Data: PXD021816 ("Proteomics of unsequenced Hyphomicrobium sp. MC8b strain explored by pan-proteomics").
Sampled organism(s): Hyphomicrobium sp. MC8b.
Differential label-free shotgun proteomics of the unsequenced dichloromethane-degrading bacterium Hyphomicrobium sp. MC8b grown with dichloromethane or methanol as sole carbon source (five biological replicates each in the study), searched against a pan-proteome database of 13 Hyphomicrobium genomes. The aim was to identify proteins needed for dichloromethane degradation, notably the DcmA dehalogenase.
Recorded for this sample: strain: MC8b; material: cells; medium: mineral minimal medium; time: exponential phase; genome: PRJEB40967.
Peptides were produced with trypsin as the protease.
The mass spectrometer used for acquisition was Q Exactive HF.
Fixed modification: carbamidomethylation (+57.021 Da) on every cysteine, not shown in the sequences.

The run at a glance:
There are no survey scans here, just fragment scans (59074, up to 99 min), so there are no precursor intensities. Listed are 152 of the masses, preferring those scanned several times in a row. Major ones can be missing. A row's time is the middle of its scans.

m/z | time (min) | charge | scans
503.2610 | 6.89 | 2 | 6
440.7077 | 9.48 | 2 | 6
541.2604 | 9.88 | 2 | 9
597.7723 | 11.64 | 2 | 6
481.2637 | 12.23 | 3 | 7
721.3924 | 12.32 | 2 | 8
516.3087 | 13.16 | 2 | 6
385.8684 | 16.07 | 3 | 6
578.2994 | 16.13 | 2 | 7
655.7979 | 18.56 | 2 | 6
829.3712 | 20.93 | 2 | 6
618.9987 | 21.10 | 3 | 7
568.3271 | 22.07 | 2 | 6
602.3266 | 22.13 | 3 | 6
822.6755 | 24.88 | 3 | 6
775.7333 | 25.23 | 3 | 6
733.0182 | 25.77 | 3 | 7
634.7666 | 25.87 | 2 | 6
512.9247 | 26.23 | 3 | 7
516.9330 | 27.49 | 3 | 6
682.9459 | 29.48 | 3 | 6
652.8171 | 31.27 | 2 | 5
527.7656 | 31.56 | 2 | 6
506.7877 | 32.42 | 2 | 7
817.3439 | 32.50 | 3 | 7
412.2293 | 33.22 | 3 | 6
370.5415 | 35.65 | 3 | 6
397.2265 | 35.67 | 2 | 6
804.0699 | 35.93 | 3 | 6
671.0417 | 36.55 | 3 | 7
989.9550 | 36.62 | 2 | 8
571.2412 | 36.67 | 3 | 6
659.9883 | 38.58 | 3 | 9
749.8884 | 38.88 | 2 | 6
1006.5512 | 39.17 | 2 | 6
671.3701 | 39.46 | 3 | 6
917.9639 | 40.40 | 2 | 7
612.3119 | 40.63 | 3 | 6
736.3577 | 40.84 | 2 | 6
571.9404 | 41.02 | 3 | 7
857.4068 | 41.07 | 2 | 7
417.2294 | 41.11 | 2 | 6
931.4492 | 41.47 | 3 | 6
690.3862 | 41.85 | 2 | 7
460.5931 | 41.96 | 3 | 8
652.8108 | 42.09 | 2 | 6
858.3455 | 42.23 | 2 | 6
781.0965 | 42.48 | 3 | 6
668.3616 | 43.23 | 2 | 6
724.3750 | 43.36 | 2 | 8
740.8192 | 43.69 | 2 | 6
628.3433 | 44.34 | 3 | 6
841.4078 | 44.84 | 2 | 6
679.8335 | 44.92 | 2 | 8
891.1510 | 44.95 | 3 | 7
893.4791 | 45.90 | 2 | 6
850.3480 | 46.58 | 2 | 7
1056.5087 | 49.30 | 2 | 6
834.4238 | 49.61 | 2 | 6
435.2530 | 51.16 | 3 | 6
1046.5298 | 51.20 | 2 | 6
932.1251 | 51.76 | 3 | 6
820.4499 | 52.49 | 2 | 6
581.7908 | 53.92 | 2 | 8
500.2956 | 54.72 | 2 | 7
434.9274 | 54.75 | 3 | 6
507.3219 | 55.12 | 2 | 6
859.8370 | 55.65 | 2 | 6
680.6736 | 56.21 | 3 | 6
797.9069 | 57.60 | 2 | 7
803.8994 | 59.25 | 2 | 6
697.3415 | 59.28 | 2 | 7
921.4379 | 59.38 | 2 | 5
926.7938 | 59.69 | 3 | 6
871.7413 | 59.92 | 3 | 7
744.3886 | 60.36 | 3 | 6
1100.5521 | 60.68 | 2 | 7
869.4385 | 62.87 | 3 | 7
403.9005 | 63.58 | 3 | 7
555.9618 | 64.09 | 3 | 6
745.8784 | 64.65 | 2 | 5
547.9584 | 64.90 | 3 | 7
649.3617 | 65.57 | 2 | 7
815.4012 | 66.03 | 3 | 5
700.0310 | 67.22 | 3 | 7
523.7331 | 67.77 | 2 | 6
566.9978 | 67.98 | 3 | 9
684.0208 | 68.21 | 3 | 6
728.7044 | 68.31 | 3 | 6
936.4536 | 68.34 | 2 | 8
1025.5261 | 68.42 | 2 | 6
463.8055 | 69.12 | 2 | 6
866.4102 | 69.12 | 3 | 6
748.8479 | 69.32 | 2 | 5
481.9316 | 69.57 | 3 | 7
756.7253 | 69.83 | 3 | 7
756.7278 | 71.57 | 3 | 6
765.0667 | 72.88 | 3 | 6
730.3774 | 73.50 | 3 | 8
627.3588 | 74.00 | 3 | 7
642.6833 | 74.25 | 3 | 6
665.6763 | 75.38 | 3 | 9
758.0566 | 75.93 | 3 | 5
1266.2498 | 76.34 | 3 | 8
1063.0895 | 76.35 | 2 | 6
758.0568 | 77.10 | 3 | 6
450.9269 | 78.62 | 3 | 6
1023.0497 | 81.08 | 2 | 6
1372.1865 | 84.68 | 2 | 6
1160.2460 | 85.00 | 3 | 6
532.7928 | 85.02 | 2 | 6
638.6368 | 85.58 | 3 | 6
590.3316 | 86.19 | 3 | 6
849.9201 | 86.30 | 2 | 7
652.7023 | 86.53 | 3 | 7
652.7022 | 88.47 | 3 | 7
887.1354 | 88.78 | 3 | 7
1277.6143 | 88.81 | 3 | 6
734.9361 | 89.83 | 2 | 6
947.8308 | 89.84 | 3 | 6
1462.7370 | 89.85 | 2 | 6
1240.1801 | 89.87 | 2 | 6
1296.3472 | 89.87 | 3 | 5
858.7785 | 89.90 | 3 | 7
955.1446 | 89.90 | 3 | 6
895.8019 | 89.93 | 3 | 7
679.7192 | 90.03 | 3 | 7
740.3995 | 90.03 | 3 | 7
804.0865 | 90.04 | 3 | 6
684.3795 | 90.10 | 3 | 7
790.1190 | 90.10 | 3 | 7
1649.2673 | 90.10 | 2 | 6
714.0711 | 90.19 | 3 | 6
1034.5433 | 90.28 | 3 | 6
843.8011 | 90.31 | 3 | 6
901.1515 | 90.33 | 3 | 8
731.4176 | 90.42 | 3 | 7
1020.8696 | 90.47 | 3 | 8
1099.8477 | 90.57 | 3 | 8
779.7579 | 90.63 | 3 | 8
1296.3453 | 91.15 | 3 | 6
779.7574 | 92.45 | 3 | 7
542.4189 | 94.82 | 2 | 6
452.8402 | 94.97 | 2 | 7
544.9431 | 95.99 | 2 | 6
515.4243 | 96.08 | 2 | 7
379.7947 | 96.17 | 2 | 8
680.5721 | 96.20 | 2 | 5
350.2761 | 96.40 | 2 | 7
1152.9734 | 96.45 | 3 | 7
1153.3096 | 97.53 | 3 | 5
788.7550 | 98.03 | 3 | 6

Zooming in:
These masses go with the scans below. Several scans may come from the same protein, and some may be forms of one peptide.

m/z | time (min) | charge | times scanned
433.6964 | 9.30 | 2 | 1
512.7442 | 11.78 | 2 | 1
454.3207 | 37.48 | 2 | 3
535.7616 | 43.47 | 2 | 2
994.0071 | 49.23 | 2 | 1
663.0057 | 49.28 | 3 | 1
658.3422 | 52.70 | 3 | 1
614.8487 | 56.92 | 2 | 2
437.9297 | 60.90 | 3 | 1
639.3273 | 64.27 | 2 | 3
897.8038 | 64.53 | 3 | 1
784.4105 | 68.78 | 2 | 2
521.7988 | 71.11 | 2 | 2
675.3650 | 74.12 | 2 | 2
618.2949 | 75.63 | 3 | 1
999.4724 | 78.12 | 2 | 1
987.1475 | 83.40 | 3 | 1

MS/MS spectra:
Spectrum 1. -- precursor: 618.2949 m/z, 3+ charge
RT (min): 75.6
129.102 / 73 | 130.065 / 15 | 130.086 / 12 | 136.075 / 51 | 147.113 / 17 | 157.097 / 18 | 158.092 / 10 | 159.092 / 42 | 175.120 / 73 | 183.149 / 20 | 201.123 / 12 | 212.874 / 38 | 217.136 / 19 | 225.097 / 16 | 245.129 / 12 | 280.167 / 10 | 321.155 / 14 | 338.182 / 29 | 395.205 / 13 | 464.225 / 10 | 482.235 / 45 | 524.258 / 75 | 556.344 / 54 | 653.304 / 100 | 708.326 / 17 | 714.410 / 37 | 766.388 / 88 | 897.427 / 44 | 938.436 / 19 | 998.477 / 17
Best match: GSLHSPEFTMLEWYR
Reliability: firm
Competing matches: n/a
Peaks accounted for:
175.120	y1
338.182	y2
524.258	y3
653.304	y4
766.388	y5
897.427	y6
998.477	y7
395.205	b4
482.235	b5
708.326	b7
158.092	y1-17
321.155	y2-17
464.225	b5-18
938.436	b9-18
201.123	int SL
225.097	int HS
136.075	immonium Y
159.092	immonium W

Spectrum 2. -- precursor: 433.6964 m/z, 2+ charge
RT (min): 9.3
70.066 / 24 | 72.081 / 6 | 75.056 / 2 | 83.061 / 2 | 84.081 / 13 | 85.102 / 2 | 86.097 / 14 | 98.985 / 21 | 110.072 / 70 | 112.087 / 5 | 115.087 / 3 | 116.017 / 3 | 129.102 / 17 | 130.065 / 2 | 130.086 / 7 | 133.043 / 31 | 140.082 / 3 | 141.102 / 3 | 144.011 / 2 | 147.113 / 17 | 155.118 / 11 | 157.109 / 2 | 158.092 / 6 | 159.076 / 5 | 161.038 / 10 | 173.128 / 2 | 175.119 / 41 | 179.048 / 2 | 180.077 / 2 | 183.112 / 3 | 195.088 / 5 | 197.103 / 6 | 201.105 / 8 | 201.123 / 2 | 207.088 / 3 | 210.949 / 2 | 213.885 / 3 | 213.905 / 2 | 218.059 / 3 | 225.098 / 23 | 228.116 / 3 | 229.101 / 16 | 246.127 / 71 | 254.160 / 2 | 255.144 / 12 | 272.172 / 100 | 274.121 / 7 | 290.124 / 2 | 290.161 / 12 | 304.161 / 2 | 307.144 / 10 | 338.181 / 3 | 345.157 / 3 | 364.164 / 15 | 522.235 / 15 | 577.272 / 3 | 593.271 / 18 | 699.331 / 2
Best match: CLASAGCK
Reliability: firm
Competing matches: n/a
Peaks accounted for:
147.113	y1
307.144	y2
364.164	y3
522.235	y5
593.271	y6
274.121	b2
345.157	b3
129.102	y1-18
130.086	y1-17
133.043	a1
246.127	a2
84.081	immonium K-17
86.097	immonium L/I

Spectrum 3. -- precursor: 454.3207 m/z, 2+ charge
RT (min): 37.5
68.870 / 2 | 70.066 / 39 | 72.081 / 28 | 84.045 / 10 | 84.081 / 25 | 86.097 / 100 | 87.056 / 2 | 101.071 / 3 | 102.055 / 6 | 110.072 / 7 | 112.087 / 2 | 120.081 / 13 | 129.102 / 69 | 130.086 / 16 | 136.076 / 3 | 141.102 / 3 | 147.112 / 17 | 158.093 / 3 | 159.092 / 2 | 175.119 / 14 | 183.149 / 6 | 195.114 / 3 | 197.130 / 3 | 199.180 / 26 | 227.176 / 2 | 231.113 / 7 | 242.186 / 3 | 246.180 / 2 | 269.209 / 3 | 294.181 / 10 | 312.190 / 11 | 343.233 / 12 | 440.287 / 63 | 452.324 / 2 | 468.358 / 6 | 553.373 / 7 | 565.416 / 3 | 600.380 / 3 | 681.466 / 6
Best match: LLKLPPVK
Reliability: firm
Competing matches: n/a
Peaks accounted for:
147.112	y1
246.180	y2
343.233	y3
440.287	y4
553.373	y5
681.466	y6
227.176	b2
468.358	b4
565.416	b5
129.102	y1-18
130.086	y1-17
199.180	a2
195.114	int PP
197.130	int PV
242.186	int LK
294.181	int PPV
452.324	int LKLP
70.066	immonium P
72.081	immonium V
84.081	immonium K-17
86.097	immonium L/I

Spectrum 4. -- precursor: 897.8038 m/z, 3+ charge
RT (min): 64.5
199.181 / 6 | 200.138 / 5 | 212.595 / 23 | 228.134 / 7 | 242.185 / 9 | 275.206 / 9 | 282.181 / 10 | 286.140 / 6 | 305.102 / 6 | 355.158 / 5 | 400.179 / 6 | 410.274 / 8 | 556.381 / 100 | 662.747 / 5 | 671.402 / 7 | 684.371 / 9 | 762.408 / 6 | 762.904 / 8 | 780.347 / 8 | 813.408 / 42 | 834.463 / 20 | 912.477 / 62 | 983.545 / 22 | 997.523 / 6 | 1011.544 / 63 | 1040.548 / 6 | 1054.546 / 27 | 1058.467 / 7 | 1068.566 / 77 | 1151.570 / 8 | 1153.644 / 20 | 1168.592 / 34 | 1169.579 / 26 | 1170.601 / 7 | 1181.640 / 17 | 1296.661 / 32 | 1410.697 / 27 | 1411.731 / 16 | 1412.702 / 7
Best match: not identified

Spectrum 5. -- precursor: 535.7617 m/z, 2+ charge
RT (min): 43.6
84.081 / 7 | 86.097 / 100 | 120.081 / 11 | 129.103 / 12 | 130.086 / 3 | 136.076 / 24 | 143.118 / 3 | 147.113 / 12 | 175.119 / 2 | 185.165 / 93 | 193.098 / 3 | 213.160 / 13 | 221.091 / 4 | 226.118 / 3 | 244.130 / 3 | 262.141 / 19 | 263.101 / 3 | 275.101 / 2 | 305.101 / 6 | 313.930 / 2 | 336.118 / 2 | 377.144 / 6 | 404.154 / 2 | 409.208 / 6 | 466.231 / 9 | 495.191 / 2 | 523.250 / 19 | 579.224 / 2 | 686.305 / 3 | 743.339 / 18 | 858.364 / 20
Best match: LVDGYGGFDK
Reliability: firm
Competing matches: n/a
Peaks accounted for:
147.113	y1
262.141	y2
409.208	y3
466.231	y4
523.250	y5
743.339	y7
858.364	y8
213.160	b2
129.103	y1-18
130.086	y1-17
244.130	y2-18
185.165	a2
193.098	int GY-28
221.091	int GY
263.101	int FD
336.118	int DGY
377.144	int GGFD
84.081	immonium K-17
86.097	immonium L/I
120.081	immonium F
136.076	immonium Y

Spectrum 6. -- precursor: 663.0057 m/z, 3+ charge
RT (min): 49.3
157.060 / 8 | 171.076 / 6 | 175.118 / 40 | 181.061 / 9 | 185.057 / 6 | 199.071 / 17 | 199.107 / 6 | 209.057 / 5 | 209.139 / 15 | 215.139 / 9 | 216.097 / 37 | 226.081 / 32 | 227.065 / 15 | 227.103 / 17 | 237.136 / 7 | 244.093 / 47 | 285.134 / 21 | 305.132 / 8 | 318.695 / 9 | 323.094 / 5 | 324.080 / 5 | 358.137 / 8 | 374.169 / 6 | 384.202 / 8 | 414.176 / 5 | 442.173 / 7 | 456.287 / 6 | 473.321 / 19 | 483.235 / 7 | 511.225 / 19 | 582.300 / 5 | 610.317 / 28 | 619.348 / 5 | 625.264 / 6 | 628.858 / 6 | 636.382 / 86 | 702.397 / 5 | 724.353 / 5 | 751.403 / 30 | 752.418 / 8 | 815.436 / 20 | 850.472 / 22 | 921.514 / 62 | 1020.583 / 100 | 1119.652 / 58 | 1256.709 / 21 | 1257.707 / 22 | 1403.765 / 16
Best match: NENPDFHVVAIDYGLKR
Reliability: good
Competing matches: n/a
Peaks accounted for:
175.118	y1
473.321	y4
636.382	y5
318.695	y5(2+)
751.403	y6
815.436	y14(2+)
244.093	b2
358.137	b3
456.287	y4-17
619.348	y5-17
226.081	b2-18
227.065	b2-17
216.097	a2
384.202	int FHV

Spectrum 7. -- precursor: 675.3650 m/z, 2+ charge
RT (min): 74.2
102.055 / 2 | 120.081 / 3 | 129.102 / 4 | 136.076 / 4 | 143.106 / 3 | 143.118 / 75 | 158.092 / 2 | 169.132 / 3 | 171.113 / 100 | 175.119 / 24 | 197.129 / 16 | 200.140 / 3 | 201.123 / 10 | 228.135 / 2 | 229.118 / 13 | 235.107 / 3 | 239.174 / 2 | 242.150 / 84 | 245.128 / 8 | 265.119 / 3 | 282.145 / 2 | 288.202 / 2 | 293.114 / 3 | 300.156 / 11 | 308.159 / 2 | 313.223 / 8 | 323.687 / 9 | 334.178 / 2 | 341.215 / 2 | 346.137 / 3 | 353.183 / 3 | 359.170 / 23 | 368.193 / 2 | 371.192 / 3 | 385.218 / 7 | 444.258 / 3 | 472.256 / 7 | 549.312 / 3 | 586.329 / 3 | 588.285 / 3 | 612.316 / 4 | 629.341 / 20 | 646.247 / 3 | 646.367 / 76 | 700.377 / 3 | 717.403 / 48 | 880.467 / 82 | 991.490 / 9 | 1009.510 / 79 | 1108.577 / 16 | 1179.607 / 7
Best match: no peptide assigned

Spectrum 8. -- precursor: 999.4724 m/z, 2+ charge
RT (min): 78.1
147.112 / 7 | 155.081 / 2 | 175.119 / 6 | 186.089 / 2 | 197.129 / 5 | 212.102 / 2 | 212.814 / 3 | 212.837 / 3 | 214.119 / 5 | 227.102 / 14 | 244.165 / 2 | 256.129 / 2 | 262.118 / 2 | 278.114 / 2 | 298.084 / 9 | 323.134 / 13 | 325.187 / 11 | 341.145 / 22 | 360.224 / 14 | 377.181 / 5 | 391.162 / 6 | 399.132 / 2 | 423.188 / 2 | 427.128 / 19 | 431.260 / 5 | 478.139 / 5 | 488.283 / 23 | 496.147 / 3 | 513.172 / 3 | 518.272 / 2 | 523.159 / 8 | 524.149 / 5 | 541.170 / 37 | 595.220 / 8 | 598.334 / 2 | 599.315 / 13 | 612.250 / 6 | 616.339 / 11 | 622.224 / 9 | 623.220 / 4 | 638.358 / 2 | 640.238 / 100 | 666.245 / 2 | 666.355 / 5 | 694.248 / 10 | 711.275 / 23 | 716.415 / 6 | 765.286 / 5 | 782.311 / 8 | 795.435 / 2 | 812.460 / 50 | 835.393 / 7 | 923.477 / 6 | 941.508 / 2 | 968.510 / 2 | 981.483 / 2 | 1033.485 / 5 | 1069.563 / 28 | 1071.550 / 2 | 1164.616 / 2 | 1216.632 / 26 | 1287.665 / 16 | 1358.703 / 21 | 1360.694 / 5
Best match: no peptide assigned

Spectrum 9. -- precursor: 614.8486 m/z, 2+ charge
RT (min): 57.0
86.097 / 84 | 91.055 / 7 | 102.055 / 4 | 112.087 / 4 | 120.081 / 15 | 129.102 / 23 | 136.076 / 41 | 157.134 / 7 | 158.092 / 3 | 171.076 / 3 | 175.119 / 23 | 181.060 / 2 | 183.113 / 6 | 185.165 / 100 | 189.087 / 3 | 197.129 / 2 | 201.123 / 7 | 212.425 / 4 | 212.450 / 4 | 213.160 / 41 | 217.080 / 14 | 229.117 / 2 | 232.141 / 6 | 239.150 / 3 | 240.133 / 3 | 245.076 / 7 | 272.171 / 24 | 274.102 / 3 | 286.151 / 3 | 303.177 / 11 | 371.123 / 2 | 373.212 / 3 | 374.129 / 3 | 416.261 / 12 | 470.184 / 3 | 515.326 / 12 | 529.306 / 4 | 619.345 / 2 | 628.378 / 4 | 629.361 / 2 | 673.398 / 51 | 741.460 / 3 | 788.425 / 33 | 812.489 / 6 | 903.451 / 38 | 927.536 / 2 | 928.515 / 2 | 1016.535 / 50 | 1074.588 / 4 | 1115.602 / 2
Best match: LVLDDGTVIAGR
Reliability: firm
Competing matches: n/a
Peaks accounted for:
175.119	y1
232.141	y2
303.177	y3
416.261	y4
515.326	y5
673.398	y7
788.425	y8
903.451	y9
1016.535	y10
1115.602	y11
213.160	b2
158.092	y1-17
286.151	y3-17
185.165	a2
183.113	int TV-18
201.123	int TV
229.117	int LD
274.102	int DGT
86.097	immonium L/I
112.087	immonium R-17

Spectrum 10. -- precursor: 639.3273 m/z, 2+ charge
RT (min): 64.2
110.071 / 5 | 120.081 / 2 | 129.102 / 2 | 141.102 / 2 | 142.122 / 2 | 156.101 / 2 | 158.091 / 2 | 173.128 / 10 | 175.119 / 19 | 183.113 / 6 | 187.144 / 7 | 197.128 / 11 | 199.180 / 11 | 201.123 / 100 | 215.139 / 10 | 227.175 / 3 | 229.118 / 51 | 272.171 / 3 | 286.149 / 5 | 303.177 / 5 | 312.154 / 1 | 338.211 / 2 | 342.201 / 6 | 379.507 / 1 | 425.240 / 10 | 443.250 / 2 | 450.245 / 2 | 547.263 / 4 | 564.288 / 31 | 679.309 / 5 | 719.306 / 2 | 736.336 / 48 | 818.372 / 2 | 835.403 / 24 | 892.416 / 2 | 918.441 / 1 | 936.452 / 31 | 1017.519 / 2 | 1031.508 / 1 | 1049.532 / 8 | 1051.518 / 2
Best match: DILTVGDNFQR
Reliability: firm
Competing matches: n/a
Peaks accounted for:
175.119	y1
303.177	y2
450.245	y3
564.288	y4
679.309	y5
736.336	y6
835.403	y7
936.452	y8
1049.532	y9
229.118	b2
342.201	b3
443.250	b4
158.091	y1-17
286.149	y2-17
547.263	y4-17
719.306	y6-17
818.372	y7-17
918.441	y8-18
425.240	b4-18
201.123	a2
187.144	int LT-28
197.128	int LT-18
199.180	int IL-28
215.139	int LT
227.175	int IL
120.081	immonium F

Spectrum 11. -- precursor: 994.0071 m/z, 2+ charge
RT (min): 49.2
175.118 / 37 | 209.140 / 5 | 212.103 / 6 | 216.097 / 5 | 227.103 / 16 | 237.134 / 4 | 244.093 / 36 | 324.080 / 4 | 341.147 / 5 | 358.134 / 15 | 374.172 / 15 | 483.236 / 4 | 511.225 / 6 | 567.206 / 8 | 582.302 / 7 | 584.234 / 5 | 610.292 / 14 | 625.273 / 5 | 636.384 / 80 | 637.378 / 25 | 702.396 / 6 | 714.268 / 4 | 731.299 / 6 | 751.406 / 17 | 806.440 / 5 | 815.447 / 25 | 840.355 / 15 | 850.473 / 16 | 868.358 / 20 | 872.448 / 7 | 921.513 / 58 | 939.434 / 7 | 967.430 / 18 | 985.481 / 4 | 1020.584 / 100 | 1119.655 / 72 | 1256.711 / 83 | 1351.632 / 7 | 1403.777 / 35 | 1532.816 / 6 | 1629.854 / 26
The same neutral mass as scan 6, in a different charge state and at about the same time. Shared peaks include that scan's b2, b3, y1, y5, y6 and y14(2+).
Best match: NENPDFHVVAIDYGLKR
Reliability: good
Competing matches: n/a
Peaks accounted for:
175.118	y1
636.384	y5
751.406	y6
1532.816	y13
1629.854	y14
815.447	y14(2+)
872.448	y15(2+)
244.093	b2
358.134	b3
1351.632	b12
806.440	y14-18(2+)
610.292	b11-17(2+)
216.097	a2
985.481	parent-17(2+)

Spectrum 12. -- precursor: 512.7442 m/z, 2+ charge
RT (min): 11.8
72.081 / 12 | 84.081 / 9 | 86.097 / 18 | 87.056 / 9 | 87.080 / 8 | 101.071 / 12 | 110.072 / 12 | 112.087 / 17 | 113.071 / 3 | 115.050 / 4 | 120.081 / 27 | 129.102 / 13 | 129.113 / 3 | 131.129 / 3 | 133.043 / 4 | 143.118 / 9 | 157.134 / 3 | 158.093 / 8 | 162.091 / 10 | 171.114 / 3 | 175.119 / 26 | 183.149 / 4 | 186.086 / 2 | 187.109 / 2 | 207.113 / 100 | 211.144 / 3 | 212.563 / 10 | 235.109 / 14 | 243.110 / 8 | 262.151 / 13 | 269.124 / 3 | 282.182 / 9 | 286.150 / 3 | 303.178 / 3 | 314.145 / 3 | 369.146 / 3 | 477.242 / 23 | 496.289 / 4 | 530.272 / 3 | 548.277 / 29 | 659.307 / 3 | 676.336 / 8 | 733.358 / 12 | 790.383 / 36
Best match: SFGGQAGASSR
Reliability: firm
Competing matches: n/a
Peaks accounted for:
175.119	y1
262.151	y2
477.242	y5
548.277	y6
676.336	y7
733.358	y8
790.383	y9
235.109	b2
158.093	y1-17
530.272	y6-18
659.307	y7-17
207.113	a2
87.056	int GG-28
115.050	int GG
186.086	int GQ
243.110	int GGQ
314.145	int GGQA
101.071	immonium Q
112.087	immonium R-17
120.081	immonium F
129.113	immonium R

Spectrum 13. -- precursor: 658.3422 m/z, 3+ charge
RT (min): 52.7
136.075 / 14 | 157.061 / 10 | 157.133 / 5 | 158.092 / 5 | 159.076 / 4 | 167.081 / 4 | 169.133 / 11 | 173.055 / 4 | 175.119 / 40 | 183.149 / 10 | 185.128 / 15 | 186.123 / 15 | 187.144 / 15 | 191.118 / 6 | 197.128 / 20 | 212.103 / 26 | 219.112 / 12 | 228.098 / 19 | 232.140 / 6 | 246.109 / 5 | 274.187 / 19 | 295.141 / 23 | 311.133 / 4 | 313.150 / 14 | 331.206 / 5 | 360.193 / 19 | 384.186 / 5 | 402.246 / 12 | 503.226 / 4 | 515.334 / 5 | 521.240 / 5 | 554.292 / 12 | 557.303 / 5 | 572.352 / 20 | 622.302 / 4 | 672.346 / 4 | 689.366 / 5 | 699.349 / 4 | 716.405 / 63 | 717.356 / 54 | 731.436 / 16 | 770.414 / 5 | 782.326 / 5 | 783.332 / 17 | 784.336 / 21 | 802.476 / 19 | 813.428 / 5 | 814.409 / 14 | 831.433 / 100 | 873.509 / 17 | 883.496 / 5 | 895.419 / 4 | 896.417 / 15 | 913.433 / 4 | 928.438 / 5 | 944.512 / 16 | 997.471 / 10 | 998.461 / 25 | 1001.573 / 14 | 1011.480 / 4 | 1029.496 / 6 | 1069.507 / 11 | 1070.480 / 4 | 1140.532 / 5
Best match: no confident match

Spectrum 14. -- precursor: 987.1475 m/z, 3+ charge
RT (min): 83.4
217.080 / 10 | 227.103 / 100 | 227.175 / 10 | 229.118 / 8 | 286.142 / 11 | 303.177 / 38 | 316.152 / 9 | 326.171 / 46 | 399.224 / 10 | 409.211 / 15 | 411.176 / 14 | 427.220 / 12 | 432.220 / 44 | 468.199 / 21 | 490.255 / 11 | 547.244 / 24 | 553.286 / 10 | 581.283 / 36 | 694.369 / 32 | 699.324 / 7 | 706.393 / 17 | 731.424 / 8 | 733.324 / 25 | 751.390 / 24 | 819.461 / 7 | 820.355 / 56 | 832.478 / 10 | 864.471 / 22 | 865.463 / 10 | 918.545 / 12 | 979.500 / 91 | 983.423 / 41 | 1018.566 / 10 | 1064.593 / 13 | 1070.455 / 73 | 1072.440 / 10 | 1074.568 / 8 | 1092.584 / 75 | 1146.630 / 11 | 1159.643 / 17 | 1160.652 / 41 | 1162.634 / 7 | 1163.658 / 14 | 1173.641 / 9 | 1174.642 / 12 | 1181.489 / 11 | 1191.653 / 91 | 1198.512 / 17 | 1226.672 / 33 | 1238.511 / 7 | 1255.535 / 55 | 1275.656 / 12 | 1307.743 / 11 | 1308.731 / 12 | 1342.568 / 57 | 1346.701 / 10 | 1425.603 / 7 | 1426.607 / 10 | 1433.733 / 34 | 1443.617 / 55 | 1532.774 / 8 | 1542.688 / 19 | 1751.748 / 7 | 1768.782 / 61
Best match: AW(ox)HGLLGLDLVPEVTSGQSYSWDEQR
Reliability: tentative
Competing matches: AWH(ox)GLLGLDLVPEVTSGQSYSWDEQR - speculative
These differ only in where the modification sits.
Peaks accounted for (first sequence):
303.177	y2
432.220	y3
547.244	y4
733.324	y5
820.355	y6
983.423	y7
1070.455	y8
1198.512	y9
1255.535	y10
1342.568	y11
1443.617	y12
1542.688	y13
1768.782	y15
411.176	b3
468.199	b4
581.283	b5
694.369	b6
751.390	b7
864.471	b8
979.500	b9
490.255	b9(2+)
1092.584	b10
1191.653	b11
1181.489	y9-17
1238.511	y10-17
1425.603	y12-18
1751.748	y15-17
1074.568	b10-18
1173.641	b11-18
553.286	a5
1064.593	a10
1163.658	a11
227.103	int PE
227.175	int LL
229.118	int LD
286.142	int GLD
326.171	int VPE
399.224	int LGLD
427.220	int PEVT
1174.642	b11-18 isotope
1426.607	y12-18 isotope

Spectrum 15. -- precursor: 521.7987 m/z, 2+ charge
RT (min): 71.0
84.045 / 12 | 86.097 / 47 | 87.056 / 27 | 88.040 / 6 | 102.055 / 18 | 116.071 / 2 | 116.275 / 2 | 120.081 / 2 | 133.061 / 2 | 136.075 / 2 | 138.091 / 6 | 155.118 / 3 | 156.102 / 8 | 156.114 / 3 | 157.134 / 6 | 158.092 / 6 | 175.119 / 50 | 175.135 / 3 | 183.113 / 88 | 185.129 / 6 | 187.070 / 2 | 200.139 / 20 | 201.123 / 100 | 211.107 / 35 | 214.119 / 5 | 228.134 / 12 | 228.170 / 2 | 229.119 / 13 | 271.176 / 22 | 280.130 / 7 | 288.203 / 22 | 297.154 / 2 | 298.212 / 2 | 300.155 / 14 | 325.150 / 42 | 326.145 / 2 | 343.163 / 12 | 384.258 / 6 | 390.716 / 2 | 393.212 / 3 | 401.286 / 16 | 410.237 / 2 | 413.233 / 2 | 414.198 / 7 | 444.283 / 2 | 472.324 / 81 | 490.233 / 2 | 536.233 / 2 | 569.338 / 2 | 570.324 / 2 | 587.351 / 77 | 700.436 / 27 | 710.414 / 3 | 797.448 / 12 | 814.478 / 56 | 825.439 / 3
Best match: EVNLDAILR
Reliability: firm
Competing matches: n/a
Peaks accounted for:
175.119	y1
288.203	y2
401.286	y3
472.324	y4
587.351	y5
700.436	y6
814.478	y7
229.119	b2
343.163	b3
158.092	y1-17
271.176	y2-17
384.258	y3-17
569.338	y5-18
570.324	y5-17
797.448	y7-17
211.107	b2-18
325.150	b3-18
102.055	a1
201.123	a2
157.134	int AI-28
185.129	int AI
187.070	int DA
200.139	int NL-28
214.119	int VN
228.134	int NL
298.212	int AIL
300.155	int LDA
414.198	int NLDA
84.045	immonium E-18
86.097	immonium L/I
87.056	immonium N
88.040	immonium D

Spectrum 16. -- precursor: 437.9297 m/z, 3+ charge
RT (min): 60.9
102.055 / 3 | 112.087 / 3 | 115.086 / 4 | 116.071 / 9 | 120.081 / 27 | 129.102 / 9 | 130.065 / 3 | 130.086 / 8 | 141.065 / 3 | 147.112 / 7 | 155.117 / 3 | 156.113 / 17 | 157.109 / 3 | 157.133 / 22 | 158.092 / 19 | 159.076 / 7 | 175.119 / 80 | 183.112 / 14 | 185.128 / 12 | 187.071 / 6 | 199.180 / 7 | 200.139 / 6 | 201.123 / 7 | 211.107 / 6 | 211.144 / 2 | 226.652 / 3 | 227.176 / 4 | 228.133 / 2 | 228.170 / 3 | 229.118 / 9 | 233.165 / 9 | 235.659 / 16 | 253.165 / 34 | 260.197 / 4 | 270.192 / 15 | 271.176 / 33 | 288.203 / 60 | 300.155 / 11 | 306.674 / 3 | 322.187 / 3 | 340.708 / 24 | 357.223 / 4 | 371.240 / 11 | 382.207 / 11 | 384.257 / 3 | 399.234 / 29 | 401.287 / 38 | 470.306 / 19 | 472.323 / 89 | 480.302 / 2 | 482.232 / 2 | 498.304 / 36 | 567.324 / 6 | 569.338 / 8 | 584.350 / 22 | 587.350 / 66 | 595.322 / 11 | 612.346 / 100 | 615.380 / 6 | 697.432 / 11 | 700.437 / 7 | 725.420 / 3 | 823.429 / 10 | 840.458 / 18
Relative to scan 15, the neutral mass is about 269.18 Da heavier. The peaks in common include that scan's y1, y2, y3, y4, y5 and y6. Moved by the same mass: scan 15's b2 to 498.304 (b4 here), b3 to 612.346 (b5 here).
Best match: LREVNLDAILR
Reliability: firm
Competing matches: n/a
Peaks accounted for:
175.119	y1
288.203	y2
401.287	y3
472.323	y4
587.350	y5
700.437	y6
270.192	b2
399.234	b3
498.304	b4
612.346	b5
306.674	b5(2+)
840.458	b7
569.338	b10(2+)
157.109	y1-18
158.092	y1-17
271.176	y2-17
384.257	y3-17
253.165	b2-17
382.207	b3-17
595.322	b5-17
823.429	b7-17
371.240	a3
470.306	a4
584.350	a5
157.133	int AI-28
159.076	int DA-28
185.128	int AI
187.071	int DA
199.180	int IL-28
200.139	int NL-28
201.123	int EV-28
211.107	int EV-18
227.176	int IL
228.133	int NL
229.118	int EV
300.155	int LDA
102.055	immonium E
112.087	immonium R-17

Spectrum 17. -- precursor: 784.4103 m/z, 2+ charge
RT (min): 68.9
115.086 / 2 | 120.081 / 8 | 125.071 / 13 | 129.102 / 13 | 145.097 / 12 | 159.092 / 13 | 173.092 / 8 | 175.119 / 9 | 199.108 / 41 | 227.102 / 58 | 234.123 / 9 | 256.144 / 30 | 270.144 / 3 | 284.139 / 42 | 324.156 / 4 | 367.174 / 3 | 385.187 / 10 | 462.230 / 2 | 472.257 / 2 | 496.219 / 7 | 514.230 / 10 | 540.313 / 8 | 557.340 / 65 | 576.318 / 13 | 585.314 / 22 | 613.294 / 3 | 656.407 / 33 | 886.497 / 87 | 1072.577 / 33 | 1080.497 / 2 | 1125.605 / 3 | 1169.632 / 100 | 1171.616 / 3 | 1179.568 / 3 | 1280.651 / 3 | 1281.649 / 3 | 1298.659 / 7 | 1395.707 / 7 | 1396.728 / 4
Best match: TAPEPWTEVPLTAR
Reliability: firm
Competing matches: n/a
Peaks accounted for:
175.119	y1
557.340	y5
656.407	y6
886.497	y8
1072.577	y9
1169.632	y10
585.314	y10(2+)
173.092	b2
270.144	b3
540.313	y5-17
576.318	y10-18(2+)
1280.651	y11-18
1281.649	y11-17
145.097	a2
199.108	int PE-28
227.102	int PE
256.144	int PW-28
284.139	int PW
324.156	int PEP
367.174	int PWT-18
385.187	int PWT
514.230	int EPWT
613.294	int PWTEV
159.092	immonium W

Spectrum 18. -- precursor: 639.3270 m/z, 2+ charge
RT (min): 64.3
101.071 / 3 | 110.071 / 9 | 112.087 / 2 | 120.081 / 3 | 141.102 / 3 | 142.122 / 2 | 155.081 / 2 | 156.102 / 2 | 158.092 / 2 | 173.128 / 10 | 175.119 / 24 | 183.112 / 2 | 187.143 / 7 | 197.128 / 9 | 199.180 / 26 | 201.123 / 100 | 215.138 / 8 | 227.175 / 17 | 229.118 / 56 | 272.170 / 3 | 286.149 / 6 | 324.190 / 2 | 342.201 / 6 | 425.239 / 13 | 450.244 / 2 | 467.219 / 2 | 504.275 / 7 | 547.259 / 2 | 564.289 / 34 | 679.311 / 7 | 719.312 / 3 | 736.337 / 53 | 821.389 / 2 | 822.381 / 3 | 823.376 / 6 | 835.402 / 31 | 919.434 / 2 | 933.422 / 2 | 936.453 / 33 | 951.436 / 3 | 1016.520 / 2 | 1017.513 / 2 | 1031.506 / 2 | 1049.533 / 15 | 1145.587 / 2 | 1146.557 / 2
The same precursor as scan 10 and at about the same time. Recurring here: scan 10's y1, y3, y4, y5, y6, y7, y8 and y9.
Best match: DILTVGDNFQR
Reliability: firm
Competing matches: n/a
Peaks accounted for:
175.119	y1
450.244	y3
564.289	y4
679.311	y5
736.337	y6
835.402	y7
936.453	y8
1049.533	y9
229.118	b2
342.201	b3
158.092	y1-17
286.149	y2-17
547.259	y4-17
719.312	y6-17
919.434	y8-17
1145.587	y10-17
324.190	b3-18
425.239	b4-18
201.123	a2
187.143	int LT-28
197.128	int LT-18
199.180	int IL-28
215.138	int LT
227.175	int IL
101.071	immonium Q
112.087	immonium R-17
120.081	immonium F

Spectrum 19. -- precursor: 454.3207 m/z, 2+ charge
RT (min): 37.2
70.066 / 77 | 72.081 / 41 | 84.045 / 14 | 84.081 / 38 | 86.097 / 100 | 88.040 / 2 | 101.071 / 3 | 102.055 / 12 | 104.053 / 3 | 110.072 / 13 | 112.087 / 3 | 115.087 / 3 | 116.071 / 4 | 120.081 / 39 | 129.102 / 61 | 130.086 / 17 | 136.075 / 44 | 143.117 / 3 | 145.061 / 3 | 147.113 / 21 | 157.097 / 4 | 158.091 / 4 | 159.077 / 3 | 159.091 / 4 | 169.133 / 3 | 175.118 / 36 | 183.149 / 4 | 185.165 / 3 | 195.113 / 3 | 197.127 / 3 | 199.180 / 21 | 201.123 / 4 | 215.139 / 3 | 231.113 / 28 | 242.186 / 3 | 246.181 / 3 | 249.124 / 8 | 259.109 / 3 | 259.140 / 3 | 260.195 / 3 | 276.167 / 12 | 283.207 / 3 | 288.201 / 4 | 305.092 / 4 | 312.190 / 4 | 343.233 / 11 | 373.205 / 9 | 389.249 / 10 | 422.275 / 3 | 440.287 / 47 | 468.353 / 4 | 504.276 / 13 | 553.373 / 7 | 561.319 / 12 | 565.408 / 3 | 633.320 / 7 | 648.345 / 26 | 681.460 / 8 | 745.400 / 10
Same precursor as scan 3 and at about the same time. The peaks in common include scan 3's b4, b5, y1, y2, y3, y4, y5 and y6.
Best match: LLKLPPVK
Reliability: firm
Competing matches: n/a
Peaks accounted for:
147.113	y1
246.181	y2
343.233	y3
440.287	y4
553.373	y5
681.460	y6
468.353	b4
565.408	b5
283.207	b5(2+)
129.102	y1-18
130.086	y1-17
422.275	y4-18
199.180	a2
169.133	int PV-28
195.113	int PP
197.127	int PV
242.186	int LK
70.066	immonium P
72.081	immonium V
84.081	immonium K-17
86.097	immonium L/I

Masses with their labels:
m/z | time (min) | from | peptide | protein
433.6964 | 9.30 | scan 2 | CLASAGCK | carA
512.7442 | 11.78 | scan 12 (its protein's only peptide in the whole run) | SFGGQAGASSR | Thioredoxin reductase (A0A1I7N5T9) (rests on one peptide)
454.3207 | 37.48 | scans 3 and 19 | LLKLPPVK | NAD(P)-dependent dehydrogenase, short-chain alcohol dehydrogenase family (A0A1I7NWY7)
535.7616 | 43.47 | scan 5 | LVDGYGGFDK | -
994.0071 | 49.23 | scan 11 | NENPDFHVVAIDYGLKR | carA
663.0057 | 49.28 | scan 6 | NENPDFHVVAIDYGLKR | carA
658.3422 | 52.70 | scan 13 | unknown | -
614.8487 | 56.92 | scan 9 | LVLDDGTVIAGR | carA
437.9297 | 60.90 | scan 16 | LREVNLDAILR | NAD(P)-dependent dehydrogenase, short-chain alcohol dehydrogenase family (A0A1I7NWY7)
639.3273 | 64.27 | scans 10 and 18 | DILTVGDNFQR | -
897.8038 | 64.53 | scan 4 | unknown | -
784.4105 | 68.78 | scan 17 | TAPEPWTEVPLTAR | carA
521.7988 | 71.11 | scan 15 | EVNLDAILR | NAD(P)-dependent dehydrogenase, short-chain alcohol dehydrogenase family (A0A1I7NWY7)
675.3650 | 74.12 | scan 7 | unknown | -
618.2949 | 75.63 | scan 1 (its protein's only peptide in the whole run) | GSLHSPEFTMLEWYR | Lysyl-tRNA synthetase, class 2 (A0A1I7NWB0) (rests on one peptide)
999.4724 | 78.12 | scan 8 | unknown | -
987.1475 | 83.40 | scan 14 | AW(ox)HGLLGLDLVPEVTSGQSYSWDEQR (only a guess) | carA, if the peptide is right

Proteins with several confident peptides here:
- Scans 2, 6, 9, 11 and 17: 4 peptides of Carbamoyl phosphate synthase small chain (carA, A0A1I7NWN0, Hyphomicrobium facile). These scans cover residues 2-27, 199-215 and 220-227 of its 399 residues. Scan 14 may belong here too.
- Scans 3, 15, 16 and 19: 3 peptides of NAD(P)-dependent dehydrogenase, short-chain alcohol dehydrogenase family (SAMN04488557_4139, A0A1I7NWY7, Hyphomicrobium facile). These scans cover residues 110-120 and 196-203 of its 251 residues.